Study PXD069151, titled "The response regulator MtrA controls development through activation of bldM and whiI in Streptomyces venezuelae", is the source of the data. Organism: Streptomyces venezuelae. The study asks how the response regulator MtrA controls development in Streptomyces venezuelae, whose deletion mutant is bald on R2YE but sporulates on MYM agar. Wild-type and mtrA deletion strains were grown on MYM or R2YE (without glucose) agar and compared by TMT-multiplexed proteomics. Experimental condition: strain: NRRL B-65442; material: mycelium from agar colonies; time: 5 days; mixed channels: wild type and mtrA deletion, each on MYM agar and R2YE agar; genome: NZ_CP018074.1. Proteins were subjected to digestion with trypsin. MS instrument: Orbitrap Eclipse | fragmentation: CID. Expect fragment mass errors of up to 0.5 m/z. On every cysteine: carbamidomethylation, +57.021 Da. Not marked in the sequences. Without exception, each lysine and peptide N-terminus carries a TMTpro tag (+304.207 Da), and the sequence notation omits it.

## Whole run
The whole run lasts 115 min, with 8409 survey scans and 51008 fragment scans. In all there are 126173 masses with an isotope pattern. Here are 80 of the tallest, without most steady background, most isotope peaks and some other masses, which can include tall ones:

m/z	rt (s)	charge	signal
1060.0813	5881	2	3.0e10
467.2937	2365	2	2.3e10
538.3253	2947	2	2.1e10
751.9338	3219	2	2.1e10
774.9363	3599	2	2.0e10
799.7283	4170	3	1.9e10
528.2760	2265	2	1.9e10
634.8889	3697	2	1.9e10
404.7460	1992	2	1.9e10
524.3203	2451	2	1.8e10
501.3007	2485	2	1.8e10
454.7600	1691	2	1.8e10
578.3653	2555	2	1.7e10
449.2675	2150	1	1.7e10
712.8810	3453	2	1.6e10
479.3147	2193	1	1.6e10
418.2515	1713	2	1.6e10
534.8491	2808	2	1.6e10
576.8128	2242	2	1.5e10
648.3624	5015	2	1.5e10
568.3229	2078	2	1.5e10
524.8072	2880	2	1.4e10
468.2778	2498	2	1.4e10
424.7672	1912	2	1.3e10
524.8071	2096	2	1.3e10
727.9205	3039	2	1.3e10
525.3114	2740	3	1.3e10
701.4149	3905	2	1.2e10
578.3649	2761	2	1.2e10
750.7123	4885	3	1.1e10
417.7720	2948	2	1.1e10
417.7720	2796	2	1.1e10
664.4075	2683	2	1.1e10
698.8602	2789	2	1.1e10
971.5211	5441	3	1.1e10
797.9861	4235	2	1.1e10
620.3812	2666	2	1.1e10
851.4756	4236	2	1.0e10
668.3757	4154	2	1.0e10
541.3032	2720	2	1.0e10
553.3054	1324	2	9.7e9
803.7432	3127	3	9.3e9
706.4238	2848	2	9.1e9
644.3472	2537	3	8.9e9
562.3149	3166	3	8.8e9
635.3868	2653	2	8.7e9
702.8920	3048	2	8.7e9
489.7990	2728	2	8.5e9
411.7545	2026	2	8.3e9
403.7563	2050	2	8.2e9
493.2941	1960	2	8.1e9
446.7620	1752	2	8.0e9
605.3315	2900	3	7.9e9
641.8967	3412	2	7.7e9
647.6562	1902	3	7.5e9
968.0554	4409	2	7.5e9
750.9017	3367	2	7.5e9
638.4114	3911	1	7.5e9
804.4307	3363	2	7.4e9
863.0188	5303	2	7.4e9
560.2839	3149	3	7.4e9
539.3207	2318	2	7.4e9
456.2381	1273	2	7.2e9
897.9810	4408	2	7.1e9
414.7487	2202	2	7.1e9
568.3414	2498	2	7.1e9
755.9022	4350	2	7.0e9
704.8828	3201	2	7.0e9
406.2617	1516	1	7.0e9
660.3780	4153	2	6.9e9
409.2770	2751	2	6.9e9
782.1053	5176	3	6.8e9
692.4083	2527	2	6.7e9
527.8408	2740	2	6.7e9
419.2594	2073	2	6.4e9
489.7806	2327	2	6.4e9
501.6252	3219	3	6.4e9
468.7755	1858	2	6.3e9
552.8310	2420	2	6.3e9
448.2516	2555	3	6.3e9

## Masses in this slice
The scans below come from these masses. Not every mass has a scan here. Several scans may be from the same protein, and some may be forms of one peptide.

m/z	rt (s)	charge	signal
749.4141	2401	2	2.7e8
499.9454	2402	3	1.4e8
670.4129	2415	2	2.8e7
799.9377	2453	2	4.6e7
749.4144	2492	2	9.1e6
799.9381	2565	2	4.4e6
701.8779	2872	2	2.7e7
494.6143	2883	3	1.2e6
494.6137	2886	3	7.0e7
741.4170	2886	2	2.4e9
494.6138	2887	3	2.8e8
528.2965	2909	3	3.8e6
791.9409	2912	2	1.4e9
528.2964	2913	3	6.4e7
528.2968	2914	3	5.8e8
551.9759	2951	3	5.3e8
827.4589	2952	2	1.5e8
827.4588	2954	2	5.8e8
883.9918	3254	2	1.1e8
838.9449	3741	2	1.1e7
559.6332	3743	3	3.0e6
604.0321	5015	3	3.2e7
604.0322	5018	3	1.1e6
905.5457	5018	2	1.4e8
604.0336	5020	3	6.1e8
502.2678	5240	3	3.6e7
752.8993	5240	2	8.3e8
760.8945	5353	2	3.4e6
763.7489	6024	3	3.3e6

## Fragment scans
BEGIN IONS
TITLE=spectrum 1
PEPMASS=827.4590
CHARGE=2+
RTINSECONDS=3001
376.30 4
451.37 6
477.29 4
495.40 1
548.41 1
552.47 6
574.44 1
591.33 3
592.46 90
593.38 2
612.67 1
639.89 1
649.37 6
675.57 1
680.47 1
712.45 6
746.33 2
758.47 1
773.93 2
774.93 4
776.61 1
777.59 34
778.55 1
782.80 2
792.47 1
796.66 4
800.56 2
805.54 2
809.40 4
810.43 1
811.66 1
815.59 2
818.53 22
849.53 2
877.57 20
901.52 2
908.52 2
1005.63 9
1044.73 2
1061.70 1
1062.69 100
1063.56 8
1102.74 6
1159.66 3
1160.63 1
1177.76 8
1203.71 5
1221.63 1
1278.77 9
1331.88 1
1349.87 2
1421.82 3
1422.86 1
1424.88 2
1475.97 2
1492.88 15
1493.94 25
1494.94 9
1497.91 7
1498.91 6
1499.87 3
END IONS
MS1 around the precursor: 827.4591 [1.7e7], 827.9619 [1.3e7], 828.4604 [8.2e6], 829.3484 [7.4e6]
Marked peaks: y_1 +K 451.37, y_2 +T 552.47, y_4 +PQ 777.59, y_5 +M 908.52, y_6 +P 1005.63, y_7 +G 1062.69, y_8 +D 1177.76, y_9 +T 1278.77, b_1 +A 376.30, b_2 +T 477.29, b_3 +D 592.46, b_4 +G 649.37, b_6 +PM 877.57, b_8 +PQ 1102.74, b_9 +T 1203.71, y_8-H2O 1159.66, a_6 849.53, p-H2O^2 818.53, b_3 iso1 593.38, y_4 iso1 778.55, y_7 iso1 1063.56
Rank 1: ATDGPMPQTK, very high, 99%
Source protein: Elongation factor Tu (tuf, A0A5P2BKF2)

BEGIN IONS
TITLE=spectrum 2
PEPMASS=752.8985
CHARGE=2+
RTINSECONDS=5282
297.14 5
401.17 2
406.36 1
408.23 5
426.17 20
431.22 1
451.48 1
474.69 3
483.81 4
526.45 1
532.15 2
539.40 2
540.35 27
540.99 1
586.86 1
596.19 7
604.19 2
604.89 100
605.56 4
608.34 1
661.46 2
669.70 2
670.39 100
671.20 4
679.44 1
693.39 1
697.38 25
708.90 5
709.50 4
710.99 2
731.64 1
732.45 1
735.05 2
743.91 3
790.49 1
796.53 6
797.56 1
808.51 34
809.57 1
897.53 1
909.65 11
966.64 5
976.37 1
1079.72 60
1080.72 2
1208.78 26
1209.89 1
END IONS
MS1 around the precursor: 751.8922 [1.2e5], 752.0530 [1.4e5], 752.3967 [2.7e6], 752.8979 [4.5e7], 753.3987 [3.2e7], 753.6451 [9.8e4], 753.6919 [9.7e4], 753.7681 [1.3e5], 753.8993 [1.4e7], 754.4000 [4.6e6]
Marked peaks: y_2 +MF 297.14, y_3 +E 426.17, y_6 +TGI 697.38, y_7 +V 796.53, b_4 709.50, b_5 +V 808.51, b_6 +T 909.65, b_7 +G 966.64, b_8 +I 1079.72, b_9 +E 1208.78, y_3-H2O 408.23, p-H2O^2 743.91, y_7 iso1 797.56, b_5 iso1 809.57, b_8 iso1 1080.72, b_9 iso1 1209.89
Rank 1: TTTTVTGIEMF, very high, 99%
Source protein: Elongation factor Tu (tuf, A0A5P2BKF2)

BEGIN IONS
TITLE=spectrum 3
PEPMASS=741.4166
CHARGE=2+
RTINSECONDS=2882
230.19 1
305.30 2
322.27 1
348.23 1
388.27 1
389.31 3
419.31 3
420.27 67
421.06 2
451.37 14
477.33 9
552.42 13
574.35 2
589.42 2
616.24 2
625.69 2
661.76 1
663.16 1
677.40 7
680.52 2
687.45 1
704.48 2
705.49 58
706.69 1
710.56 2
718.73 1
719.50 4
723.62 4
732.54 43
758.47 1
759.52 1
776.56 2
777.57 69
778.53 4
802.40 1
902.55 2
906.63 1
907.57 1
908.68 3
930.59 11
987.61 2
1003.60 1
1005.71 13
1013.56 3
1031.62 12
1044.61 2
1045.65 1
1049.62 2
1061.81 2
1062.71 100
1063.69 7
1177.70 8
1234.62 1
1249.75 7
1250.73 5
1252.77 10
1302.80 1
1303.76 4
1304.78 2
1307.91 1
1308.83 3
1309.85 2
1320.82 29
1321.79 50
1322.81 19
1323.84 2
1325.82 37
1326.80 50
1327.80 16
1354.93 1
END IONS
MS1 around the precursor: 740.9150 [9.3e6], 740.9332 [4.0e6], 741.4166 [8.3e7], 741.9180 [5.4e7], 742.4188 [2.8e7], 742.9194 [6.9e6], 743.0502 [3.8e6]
Compared with scan 1, the neutral mass is about 172.08 Da lighter. The peaks in common include scan 1's y_1, y_2, y_4, y_5, y_6 and y_7. Shifted by that mass: scan 1's b_3 to 420.27 (b_1 here), b_4 to 477.33 (b_2 here), b_6 to 705.49 (b_4 here), b_8 to 930.59 (b_6 here), b_9 to 1031.62 (b_7 here).
Marked peaks: y_1 +K 451.37, y_2 +T 552.42, y_3 +Q 680.52, y_4 +P 777.57, y_4^2 389.31, y_5 +M 908.68, y_6 +P 1005.71, y_7 +G 1062.71, b_1 +D 420.27, b_2 +G 477.33, b_4 +PM 705.49, b_6 +PQ 930.59, b_7 +T 1031.62, y_6-H2O 987.61, b_7-H2O 1013.56, a_4 677.40, p-H2O^2 732.54, y_4 iso1 778.53, y_7 iso1 1063.69
Rank 1: DGPMPQTK, very high, 99%
Source protein: Elongation factor Tu (tuf, A0A5P2BKF2)

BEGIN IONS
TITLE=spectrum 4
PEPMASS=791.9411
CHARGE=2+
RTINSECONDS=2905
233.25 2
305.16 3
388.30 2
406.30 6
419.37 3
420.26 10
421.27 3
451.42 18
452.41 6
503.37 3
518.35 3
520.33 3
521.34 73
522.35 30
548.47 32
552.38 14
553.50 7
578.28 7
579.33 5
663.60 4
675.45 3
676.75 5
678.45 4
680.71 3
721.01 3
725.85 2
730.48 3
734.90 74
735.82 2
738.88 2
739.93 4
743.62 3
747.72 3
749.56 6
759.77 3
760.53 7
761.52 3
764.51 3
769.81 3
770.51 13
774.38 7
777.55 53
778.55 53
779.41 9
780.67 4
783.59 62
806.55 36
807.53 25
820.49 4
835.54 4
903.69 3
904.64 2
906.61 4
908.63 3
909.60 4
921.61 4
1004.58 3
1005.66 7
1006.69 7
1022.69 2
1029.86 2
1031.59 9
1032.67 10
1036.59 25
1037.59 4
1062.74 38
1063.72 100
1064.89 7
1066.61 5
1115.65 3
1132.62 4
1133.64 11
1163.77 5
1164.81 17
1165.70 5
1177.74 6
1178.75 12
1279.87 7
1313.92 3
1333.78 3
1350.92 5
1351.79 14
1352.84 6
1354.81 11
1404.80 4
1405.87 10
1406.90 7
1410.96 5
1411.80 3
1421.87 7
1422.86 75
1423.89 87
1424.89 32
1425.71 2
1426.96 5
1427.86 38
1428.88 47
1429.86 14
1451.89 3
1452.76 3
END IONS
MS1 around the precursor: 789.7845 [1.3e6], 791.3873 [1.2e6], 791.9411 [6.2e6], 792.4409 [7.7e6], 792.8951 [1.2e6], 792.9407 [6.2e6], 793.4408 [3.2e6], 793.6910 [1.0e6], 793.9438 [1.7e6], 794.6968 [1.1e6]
Against scan 1, the neutral mass is about 71.04 Da lighter. The peaks in common include scan 1's y_1, y_2, y_4, y_5, y_6, y_7 and y_8. Moved by the same mass: scan 1's b_2 to 406.30 (b_1 here), b_3 to 521.34 (b_2 here), b_6 to 806.55 (b_5 here), b_8 to 1031.59 (b_7 here), b_9 to 1132.62 (b_8 here).
Marked peaks: y_1 +K 451.42, y_2 +T 552.38, y_4 +PQ 777.55, y_5 +M 908.63, y_6 +P 1005.66, y_7 +G 1062.74, y_8 +D 1177.74, b_1 +T 406.30, b_2 +D 521.34, b_4 +GP 675.45, b_5 +M 806.55, b_7 +PQ 1031.59, b_8 +T 1132.62, y_4-NH3 760.53, b_8-NH3 1115.65, y_1 iso1 452.41, b_2 iso1 522.35, y_2 iso1 553.50, y_4-NH3 iso1 761.52
Rank 1: TDGPMPQTK, very high, 99%
Source protein: Elongation factor Tu (tuf, A0A5P2BKF2)

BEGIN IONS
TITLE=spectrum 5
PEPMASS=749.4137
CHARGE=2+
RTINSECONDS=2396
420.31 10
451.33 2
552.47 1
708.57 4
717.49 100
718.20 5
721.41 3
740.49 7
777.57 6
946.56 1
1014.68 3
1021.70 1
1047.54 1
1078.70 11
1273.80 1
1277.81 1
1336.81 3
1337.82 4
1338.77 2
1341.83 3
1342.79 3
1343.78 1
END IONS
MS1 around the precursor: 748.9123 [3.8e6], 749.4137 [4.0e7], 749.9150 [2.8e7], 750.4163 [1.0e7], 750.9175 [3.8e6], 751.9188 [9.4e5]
Compared with scan 3, the neutral mass is about 15.99 Da heavier. Recurring here: scan 3's b_1, y_1, y_2 and y_4. Moved by the same mass: that scan's b_4 to 721.41, b_6 to 946.56, b_7 to 1047.54, y_7 to 1078.70.
Marked peaks: y_1 +K 451.33, y_2 +T 552.47, y_4 +PQ 777.57, y_7 +GPM[+15.9949] 1078.70, b_1 +D 420.31, b_4 +GPM[+15.9949] 721.41, b_6 +PQ 946.56, b_7 +T 1047.54, p-H2O^2 740.49
Rank 1: DGPM[+15.9949]PQTK, very high, 99%
Source protein: Elongation factor Tu (tuf, A0A5P2BKF2)

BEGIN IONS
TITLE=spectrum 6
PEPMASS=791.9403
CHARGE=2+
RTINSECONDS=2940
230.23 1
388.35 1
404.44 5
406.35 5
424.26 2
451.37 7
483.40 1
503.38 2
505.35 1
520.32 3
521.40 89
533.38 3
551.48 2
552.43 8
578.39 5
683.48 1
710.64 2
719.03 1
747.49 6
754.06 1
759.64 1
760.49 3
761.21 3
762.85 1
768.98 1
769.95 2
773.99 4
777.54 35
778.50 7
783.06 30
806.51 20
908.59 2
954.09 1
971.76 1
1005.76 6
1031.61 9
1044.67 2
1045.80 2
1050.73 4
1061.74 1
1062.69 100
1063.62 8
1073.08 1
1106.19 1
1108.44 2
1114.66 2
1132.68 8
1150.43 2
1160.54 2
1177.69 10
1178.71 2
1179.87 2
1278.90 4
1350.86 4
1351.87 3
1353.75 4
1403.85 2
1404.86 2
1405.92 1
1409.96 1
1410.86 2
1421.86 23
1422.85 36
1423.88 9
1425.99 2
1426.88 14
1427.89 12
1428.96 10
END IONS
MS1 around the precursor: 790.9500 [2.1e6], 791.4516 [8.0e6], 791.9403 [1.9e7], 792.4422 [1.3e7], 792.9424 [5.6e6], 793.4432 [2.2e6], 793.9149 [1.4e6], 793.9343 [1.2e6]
The same precursor as scan 4. The peaks in common include scan 4's b_8, y_1, y_2, y_4, y_5, y_6, y_7 and y_8.
Marked peaks: y_1 +K 451.37, y_2 +T 552.43, y_4 +PQ 777.54, y_5 +M 908.59, y_6 +P 1005.76, y_7 +G 1062.69, y_8 +D 1177.69, b_1 +T 406.35, b_2 +D 521.40, b_3 +G 578.39, b_5 +PM 806.51, b_7 +PQ 1031.61, b_8 +T 1132.68, y_4-NH3 760.49, y_7-H2O 1044.67, b_8-H2O 1114.66, p-H2O^2 783.06, y_7 iso1 1063.62, y_8 iso1 1178.71
Rank 1: TDGPMPQTK, very high, 99%
Source protein: Elongation factor Tu (tuf, A0A5P2BKF2)

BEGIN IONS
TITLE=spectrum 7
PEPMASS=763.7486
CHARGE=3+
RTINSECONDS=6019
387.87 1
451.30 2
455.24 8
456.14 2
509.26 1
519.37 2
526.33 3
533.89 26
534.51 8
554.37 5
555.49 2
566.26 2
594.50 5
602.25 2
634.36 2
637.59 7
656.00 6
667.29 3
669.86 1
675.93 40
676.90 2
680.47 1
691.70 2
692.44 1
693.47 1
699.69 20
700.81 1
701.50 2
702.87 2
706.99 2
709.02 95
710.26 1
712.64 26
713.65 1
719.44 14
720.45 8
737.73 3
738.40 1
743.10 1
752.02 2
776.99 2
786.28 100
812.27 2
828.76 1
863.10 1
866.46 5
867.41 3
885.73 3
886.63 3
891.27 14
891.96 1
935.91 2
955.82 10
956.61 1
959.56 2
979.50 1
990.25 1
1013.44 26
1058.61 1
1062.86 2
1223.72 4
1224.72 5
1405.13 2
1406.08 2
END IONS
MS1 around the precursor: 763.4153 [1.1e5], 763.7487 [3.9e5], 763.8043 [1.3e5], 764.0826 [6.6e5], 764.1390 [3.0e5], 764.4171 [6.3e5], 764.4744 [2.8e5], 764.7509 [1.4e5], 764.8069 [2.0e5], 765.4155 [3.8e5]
Marked peaks: y_6 719.44, y_7 +M[+15.9949] 866.46, y_10 +PFL 1223.72, b_2 +DV 519.37, b_4^2 +DK 533.89, b_6^2 +PF 656.00, b_7^2 +L 712.64, b_8^2 +M[+15.9949] 786.28, b_10^2 +PI 891.27, b_11^2 +E 955.82, b_12^2 +D 1013.44, b_8-H2O^2 776.99, y_6 iso1 720.45, y_7 iso1 867.41
Rank 1: DVDKPFLM[+15.9949]PIEDVF, very high, 99%
Source protein: Elongation factor Tu (tuf, A0A5P2BKF2)

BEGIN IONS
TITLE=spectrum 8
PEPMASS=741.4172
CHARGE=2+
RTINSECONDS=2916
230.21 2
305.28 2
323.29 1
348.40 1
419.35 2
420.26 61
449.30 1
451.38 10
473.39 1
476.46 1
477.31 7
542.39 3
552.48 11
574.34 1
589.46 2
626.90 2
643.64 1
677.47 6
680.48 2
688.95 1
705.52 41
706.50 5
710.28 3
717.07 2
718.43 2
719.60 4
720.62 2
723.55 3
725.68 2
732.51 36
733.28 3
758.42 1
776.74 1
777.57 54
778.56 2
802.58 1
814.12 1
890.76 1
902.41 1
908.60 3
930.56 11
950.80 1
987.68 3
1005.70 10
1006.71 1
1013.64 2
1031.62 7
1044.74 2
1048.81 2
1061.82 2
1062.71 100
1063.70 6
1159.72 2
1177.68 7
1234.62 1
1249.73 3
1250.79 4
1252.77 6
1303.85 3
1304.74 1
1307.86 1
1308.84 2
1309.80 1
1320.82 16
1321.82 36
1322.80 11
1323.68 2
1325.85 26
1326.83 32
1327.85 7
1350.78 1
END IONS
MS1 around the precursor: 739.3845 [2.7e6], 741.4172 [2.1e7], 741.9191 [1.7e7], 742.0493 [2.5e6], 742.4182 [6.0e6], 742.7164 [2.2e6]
Same precursor as scan 3. Recurring here: that scan's b_7, y_1, y_2, y_3, y_4, y_5, y_6 and y_7.
Marked peaks: y_1 +K 451.38, y_2 +T 552.48, y_3 +Q 680.48, y_4 +P 777.57, y_5 +M 908.60, y_6 +P 1005.70, y_7 +G 1062.71, b_1 +D 420.26, b_2 +G 477.31, b_4 +PM 705.52, b_6 +PQ 930.56, b_7 +T 1031.62, y_6-H2O 987.68, y_7-H2O 1044.74, a_4 677.47, p-H2O^2 732.51, b_4 iso1 706.50, y_4 iso1 778.56, y_6 iso1 1006.71, y_7 iso1 1063.70
Rank 1: DGPMPQTK, very high, 99%
Source protein: Elongation factor Tu (tuf, A0A5P2BKF2)

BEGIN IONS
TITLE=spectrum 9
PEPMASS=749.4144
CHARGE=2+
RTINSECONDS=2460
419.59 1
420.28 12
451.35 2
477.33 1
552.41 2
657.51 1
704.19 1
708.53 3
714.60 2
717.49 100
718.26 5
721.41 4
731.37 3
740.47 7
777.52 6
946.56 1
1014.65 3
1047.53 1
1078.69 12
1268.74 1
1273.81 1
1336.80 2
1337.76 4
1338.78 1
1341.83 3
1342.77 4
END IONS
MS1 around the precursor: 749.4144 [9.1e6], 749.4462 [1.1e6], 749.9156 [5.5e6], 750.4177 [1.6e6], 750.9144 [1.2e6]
Same precursor as scan 5. Shared peaks include scan 5's b_1, b_4, b_6, b_7, y_1, y_2, y_4 and y_7.
Marked peaks: y_1 +K 451.35, y_2 +T 552.41, y_4 +PQ 777.52, y_7 +GPM[+15.9949] 1078.69, b_1 +D 420.28, b_2 +G 477.33, b_4 +PM[+15.9949] 721.41, b_6 +PQ 946.56, b_7 +T 1047.53, p-H2O^2 740.47
Rank 1: DGPM[+15.9949]PQTK, very high, 99%
Source protein: Elongation factor Tu (tuf, A0A5P2BKF2)

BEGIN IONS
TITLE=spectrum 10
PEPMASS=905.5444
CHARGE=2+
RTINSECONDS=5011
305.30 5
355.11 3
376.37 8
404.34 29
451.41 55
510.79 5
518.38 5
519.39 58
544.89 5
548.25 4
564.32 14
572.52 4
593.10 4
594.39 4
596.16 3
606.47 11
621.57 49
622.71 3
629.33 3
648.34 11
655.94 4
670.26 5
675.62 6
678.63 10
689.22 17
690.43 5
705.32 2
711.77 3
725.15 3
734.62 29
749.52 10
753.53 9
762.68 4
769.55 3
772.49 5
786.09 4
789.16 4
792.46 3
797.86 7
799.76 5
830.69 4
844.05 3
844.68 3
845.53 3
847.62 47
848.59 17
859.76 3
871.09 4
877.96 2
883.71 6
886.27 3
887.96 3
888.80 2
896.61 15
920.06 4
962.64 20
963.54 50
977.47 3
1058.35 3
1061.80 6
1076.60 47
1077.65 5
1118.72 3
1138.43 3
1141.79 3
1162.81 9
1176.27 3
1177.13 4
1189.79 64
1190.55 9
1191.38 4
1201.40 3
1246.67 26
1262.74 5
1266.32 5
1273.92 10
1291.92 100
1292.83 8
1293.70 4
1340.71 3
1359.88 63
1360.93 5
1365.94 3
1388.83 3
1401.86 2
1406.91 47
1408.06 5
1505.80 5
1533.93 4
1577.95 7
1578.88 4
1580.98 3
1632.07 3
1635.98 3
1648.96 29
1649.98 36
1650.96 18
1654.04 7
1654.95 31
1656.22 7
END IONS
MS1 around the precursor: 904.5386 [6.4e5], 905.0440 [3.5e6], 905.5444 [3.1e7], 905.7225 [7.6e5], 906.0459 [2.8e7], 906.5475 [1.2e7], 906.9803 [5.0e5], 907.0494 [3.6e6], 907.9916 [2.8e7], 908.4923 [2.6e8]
Marked peaks: y_1 +K 451.41, y_2 +I 564.32, y_3 +G 621.57, y_4 +I 734.62, y_5 +I 847.62, y_6 +D 962.64, y_7 +V 1061.80, y_8 +T 1162.81, y_9 +E 1291.92, y_10 +N[+0.9840] 1406.91, b_1 +V 404.34, b_2 +N[+0.9840] 519.39, b_3 +E 648.34, b_4 +T 749.52, b_5 +V 848.59, b_6 +D 963.54, b_7 +I 1076.60, b_8 +I 1189.79, b_9 +G 1246.67, b_10 +I 1359.88, y_5-NH3 830.69, y_9-H2O 1273.92, y_10-H2O 1388.83, a_1 376.37, p-H2O^2 896.61, y_3 iso1 622.71, b_7 iso1 1077.65, y_9 iso1 1292.83, b_10 iso1 1360.93, y_10 iso1 1408.06
Rank 1: VN[+0.9840]ETVDIIGIK, very high, 99%
Source protein: Elongation factor Tu (tuf, A0A5P2BKF2)

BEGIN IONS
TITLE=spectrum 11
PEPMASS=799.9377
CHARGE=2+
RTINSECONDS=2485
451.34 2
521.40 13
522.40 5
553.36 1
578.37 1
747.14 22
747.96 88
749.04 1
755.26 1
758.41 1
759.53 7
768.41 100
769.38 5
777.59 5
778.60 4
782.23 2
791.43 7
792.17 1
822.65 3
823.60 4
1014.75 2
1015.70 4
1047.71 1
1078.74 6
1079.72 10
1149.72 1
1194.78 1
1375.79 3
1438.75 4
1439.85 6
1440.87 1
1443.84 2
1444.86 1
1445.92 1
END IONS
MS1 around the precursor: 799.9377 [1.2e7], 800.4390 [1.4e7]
Relative to scan 4, this peptide measures about 15.99 Da heavier. Shared peaks include that scan's b_2, y_1 and y_4. Shifted by that mass: that scan's b_5 to 822.65, y_7 to 1078.74.
Marked peaks: y_1 +K 451.34, y_4 +PQT 777.59, y_7 +GPM[+15.9949] 1078.74, b_2 +TD 521.40, b_5 +GPM[+15.9949] 822.65, y_4-H2O 759.53, b_2 iso1 522.40
Rank 1: TDGPM[+15.9949]PQTK, moderate, 75%
Source protein: Elongation factor Tu (tuf, A0A5P2BKF2), if the peptide is right

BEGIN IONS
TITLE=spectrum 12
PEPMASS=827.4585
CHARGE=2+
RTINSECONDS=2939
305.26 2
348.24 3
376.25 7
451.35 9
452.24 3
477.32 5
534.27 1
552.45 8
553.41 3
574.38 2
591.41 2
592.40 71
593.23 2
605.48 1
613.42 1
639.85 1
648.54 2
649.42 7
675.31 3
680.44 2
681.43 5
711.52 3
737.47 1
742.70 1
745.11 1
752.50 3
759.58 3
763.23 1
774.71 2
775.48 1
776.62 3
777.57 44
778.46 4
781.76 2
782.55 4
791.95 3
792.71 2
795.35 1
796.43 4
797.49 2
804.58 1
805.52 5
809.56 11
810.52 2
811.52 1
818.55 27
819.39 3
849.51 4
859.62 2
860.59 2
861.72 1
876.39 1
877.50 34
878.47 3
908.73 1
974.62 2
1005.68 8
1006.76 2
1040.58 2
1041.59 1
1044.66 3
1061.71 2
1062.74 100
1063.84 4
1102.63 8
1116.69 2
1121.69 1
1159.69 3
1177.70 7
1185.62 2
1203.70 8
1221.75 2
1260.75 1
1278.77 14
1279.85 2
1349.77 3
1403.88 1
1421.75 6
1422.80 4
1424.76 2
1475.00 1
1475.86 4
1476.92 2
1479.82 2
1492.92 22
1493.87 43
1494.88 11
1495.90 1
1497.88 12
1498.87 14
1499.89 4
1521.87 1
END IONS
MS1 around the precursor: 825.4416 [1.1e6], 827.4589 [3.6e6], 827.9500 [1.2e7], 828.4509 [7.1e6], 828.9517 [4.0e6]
The same precursor as scan 1. The peaks in common include scan 1's b_9, y_1, y_2, y_4, y_6, y_7, y_8 and y_9.
Marked peaks: y_1 +K 451.35, y_2 +T 552.45, y_4 +PQ 777.57, y_6 +PM 1005.68, y_7 +G 1062.74, y_8 +D 1177.70, y_9 +T 1278.77, b_1 +A 376.25, b_2 +T 477.32, b_3 +D 592.40, b_4 +G 649.42, b_6 +PM 877.50, b_8 +PQ 1102.63, b_9 +T 1203.70, y_4-H2O 759.58, y_7-H2O 1044.66, y_8-H2O 1159.69, b_3-H2O 574.38, b_6-H2O 859.62, a_1 348.24, a_6 849.51, p-H2O^2 818.55, y_1 iso1 452.24, y_2 iso1 553.41, b_3 iso1 593.23, y_4 iso1 778.46, b_6 iso1 878.47, y_6 iso1 1006.76, y_7 iso1 1063.84, y_9 iso1 1279.85
Rank 1: ATDGPMPQTK, very high, 99%
Source protein: Elongation factor Tu (tuf, A0A5P2BKF2)

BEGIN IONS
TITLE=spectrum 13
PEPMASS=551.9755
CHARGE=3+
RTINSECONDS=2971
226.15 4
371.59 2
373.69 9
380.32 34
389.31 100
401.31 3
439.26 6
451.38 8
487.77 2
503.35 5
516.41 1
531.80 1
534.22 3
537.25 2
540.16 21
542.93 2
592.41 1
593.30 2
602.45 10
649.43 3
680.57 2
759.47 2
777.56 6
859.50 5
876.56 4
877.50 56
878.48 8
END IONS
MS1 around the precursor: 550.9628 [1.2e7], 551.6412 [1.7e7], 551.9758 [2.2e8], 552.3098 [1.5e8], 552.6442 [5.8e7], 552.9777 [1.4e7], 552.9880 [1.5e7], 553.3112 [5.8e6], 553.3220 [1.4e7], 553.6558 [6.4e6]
The same neutral mass as scan 1, at another charge. Shared peaks include scan 1's b_3, b_4, b_6, y_1 and y_4.
Marked peaks: y_1 +K 451.38, y_1^2 226.15, y_4 +PQT 777.56, y_4^2 389.31, y_6^2 +PM 503.35, b_3 +ATD 592.41, b_4 +G 649.43, b_5^2 +P 373.69, b_6 +M 877.50, b_6^2 439.26, b_9^2 +PQT 602.45, y_4-H2O 759.47, b_6-H2O 859.50, b_9-H2O^2 593.30, b_6 iso1 878.48
Rank 1: ATDGPMPQTK, very high, 99%
Source protein: Elongation factor Tu (tuf, A0A5P2BKF2)

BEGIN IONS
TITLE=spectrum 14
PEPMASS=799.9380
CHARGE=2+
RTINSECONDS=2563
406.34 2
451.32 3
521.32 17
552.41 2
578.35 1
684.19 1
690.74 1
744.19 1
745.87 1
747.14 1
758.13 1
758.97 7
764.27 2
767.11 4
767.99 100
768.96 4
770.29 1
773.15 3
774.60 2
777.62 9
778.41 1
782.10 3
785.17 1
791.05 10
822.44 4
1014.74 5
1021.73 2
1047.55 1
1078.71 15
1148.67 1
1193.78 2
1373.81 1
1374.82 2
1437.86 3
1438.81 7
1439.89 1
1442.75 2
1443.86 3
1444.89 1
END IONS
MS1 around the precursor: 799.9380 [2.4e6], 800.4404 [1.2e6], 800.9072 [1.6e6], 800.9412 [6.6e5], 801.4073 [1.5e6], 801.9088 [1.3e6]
Against scan 4, the neutral mass is about 15.99 Da heavier. Shared peaks include scan 4's b_1, b_2, y_1, y_2 and y_4. Moved by the same mass: that scan's b_5 to 822.44, b_7 to 1047.55, y_7 to 1078.71, y_8 to 1193.78.
Marked peaks: y_1 +K 451.32, y_2 +T 552.41, y_4 +PQ 777.62, y_7 +GPM[+15.9949] 1078.71, y_8 +D 1193.78, b_1 +T 406.34, b_2 +D 521.32, b_3 +G 578.35, b_5 +PM[+15.9949] 822.44, b_7 +PQ 1047.55, p-H2O^2 791.05
Rank 1: TDGPM[+15.9949]PQTK, very high, 99%
Source protein: Elongation factor Tu (tuf, A0A5P2BKF2)

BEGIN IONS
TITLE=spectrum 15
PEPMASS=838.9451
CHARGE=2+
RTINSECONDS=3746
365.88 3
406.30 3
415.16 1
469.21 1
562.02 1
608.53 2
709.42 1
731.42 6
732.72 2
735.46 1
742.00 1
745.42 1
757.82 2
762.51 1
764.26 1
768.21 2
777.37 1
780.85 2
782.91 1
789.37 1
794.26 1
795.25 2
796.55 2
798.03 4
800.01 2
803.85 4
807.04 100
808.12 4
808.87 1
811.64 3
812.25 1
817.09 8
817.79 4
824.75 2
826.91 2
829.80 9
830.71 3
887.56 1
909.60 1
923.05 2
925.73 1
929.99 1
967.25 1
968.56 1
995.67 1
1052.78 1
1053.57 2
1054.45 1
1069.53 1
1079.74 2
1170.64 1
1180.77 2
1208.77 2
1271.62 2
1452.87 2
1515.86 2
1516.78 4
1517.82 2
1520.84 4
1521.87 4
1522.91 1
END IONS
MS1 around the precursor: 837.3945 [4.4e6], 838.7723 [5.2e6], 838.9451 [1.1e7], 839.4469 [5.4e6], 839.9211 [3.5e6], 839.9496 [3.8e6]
Marked peaks: b_1 +T 406.30, b_9 1208.77, p-H2O^2 829.80
Rank 1: TTTTVTGIEM[+15.9949]FR, high, 90%
Source protein: Elongation factor Tu (tuf, A0A5P2BKF2)

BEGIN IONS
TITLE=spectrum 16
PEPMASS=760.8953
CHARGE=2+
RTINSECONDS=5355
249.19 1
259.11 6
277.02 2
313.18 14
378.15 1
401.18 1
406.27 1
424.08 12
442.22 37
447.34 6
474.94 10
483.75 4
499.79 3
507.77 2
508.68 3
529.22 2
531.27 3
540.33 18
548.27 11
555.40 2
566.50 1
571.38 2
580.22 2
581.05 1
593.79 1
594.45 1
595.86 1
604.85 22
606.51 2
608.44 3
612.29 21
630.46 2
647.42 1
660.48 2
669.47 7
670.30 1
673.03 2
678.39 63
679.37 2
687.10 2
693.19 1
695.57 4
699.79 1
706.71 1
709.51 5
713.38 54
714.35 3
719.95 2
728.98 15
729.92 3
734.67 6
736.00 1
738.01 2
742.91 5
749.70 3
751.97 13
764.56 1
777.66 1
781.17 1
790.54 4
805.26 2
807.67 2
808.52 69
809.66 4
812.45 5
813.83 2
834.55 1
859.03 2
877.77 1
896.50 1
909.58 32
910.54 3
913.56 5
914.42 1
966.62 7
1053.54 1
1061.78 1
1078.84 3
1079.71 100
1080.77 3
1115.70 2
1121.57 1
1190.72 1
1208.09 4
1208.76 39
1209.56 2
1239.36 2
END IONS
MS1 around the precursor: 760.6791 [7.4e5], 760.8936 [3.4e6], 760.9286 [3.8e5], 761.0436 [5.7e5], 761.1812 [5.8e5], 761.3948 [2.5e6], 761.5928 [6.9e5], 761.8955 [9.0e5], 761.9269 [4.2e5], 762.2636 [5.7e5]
Against scan 2, this peptide measures about 15.99 Da heavier. Recurring here: that scan's b_4, b_5, b_6, b_7, b_8 and b_9. Moved by the same mass: that scan's y_2 to 313.18, y_3 to 442.22, y_6 to 713.38, y_7 to 812.45.
Marked peaks: y_2 +M[+15.9949]F 313.18, y_3 +E 442.22, y_4 +I 555.40, y_5 +G 612.29, y_6 +T 713.38, y_7 +V 812.45, y_8 +T 913.56, b_3 +TTT 608.44, b_4 +T 709.51, b_5 +V 808.52, b_6 +T 909.58, b_7 +G 966.62, b_8 +I 1079.71, b_9 +E 1208.76, y_3-H2O 424.08, b_5-H2O 790.54, p-H2O^2 751.97, y_6 iso1 714.35, b_5 iso1 809.66, b_6 iso1 910.54, y_8 iso1 914.42, b_8 iso1 1080.77
Rank 1: TTTTVTGIEM[+15.9949]F, very high, 99%
Source protein: Elongation factor Tu (tuf, A0A5P2BKF2)

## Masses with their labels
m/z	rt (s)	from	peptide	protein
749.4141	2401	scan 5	DGPM[+15.9949]PQTK	tuf
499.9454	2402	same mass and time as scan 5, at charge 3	DGPM[+15.9949]PQTK	tuf
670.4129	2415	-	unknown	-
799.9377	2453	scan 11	TDGPM[+15.9949]PQTK (uncertain)	tuf, if the peptide is right
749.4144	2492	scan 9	DGPM[+15.9949]PQTK	tuf
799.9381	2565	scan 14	TDGPM[+15.9949]PQTK	tuf
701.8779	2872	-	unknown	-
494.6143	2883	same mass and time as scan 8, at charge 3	DGPMPQTK	tuf
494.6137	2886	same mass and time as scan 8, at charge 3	DGPMPQTK	tuf
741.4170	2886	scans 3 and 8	DGPMPQTK	tuf
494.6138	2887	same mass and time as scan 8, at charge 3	DGPMPQTK	tuf
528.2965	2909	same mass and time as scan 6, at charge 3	TDGPMPQTK	tuf
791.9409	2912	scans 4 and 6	TDGPMPQTK	tuf
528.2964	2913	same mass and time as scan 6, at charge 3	TDGPMPQTK	tuf
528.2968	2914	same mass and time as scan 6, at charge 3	TDGPMPQTK	tuf
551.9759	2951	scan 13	ATDGPMPQTK	tuf
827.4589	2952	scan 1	ATDGPMPQTK	tuf
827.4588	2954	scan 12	ATDGPMPQTK	tuf
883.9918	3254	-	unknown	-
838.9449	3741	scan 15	TTTTVTGIEM[+15.9949]FR	tuf
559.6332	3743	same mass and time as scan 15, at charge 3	TTTTVTGIEM[+15.9949]FR	tuf
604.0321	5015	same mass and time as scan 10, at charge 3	VN[+0.9840]ETVDIIGIK	tuf
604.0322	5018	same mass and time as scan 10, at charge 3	VN[+0.9840]ETVDIIGIK	tuf
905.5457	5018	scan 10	VN[+0.9840]ETVDIIGIK	tuf
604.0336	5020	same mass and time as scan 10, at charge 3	VN[+0.9840]ETVDIIGIK	tuf
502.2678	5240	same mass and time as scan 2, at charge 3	TTTTVTGIEMF	tuf
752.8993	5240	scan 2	TTTTVTGIEMF	tuf
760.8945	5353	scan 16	TTTTVTGIEM[+15.9949]F	tuf
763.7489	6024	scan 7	DVDKPFLM[+15.9949]PIEDVF	tuf

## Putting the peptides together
- Scans 1, 2, 3, 4, 5, 6, 7, 8, 9, 10, 12, 13, 14, 15 and 16: 7 peptides of Elongation factor Tu (tuf, A0A5P2BKF2). These scans cover residues 110-119, 208-221, 241-251 and 255-266 of its 397 residues. Scan 11 may belong here too.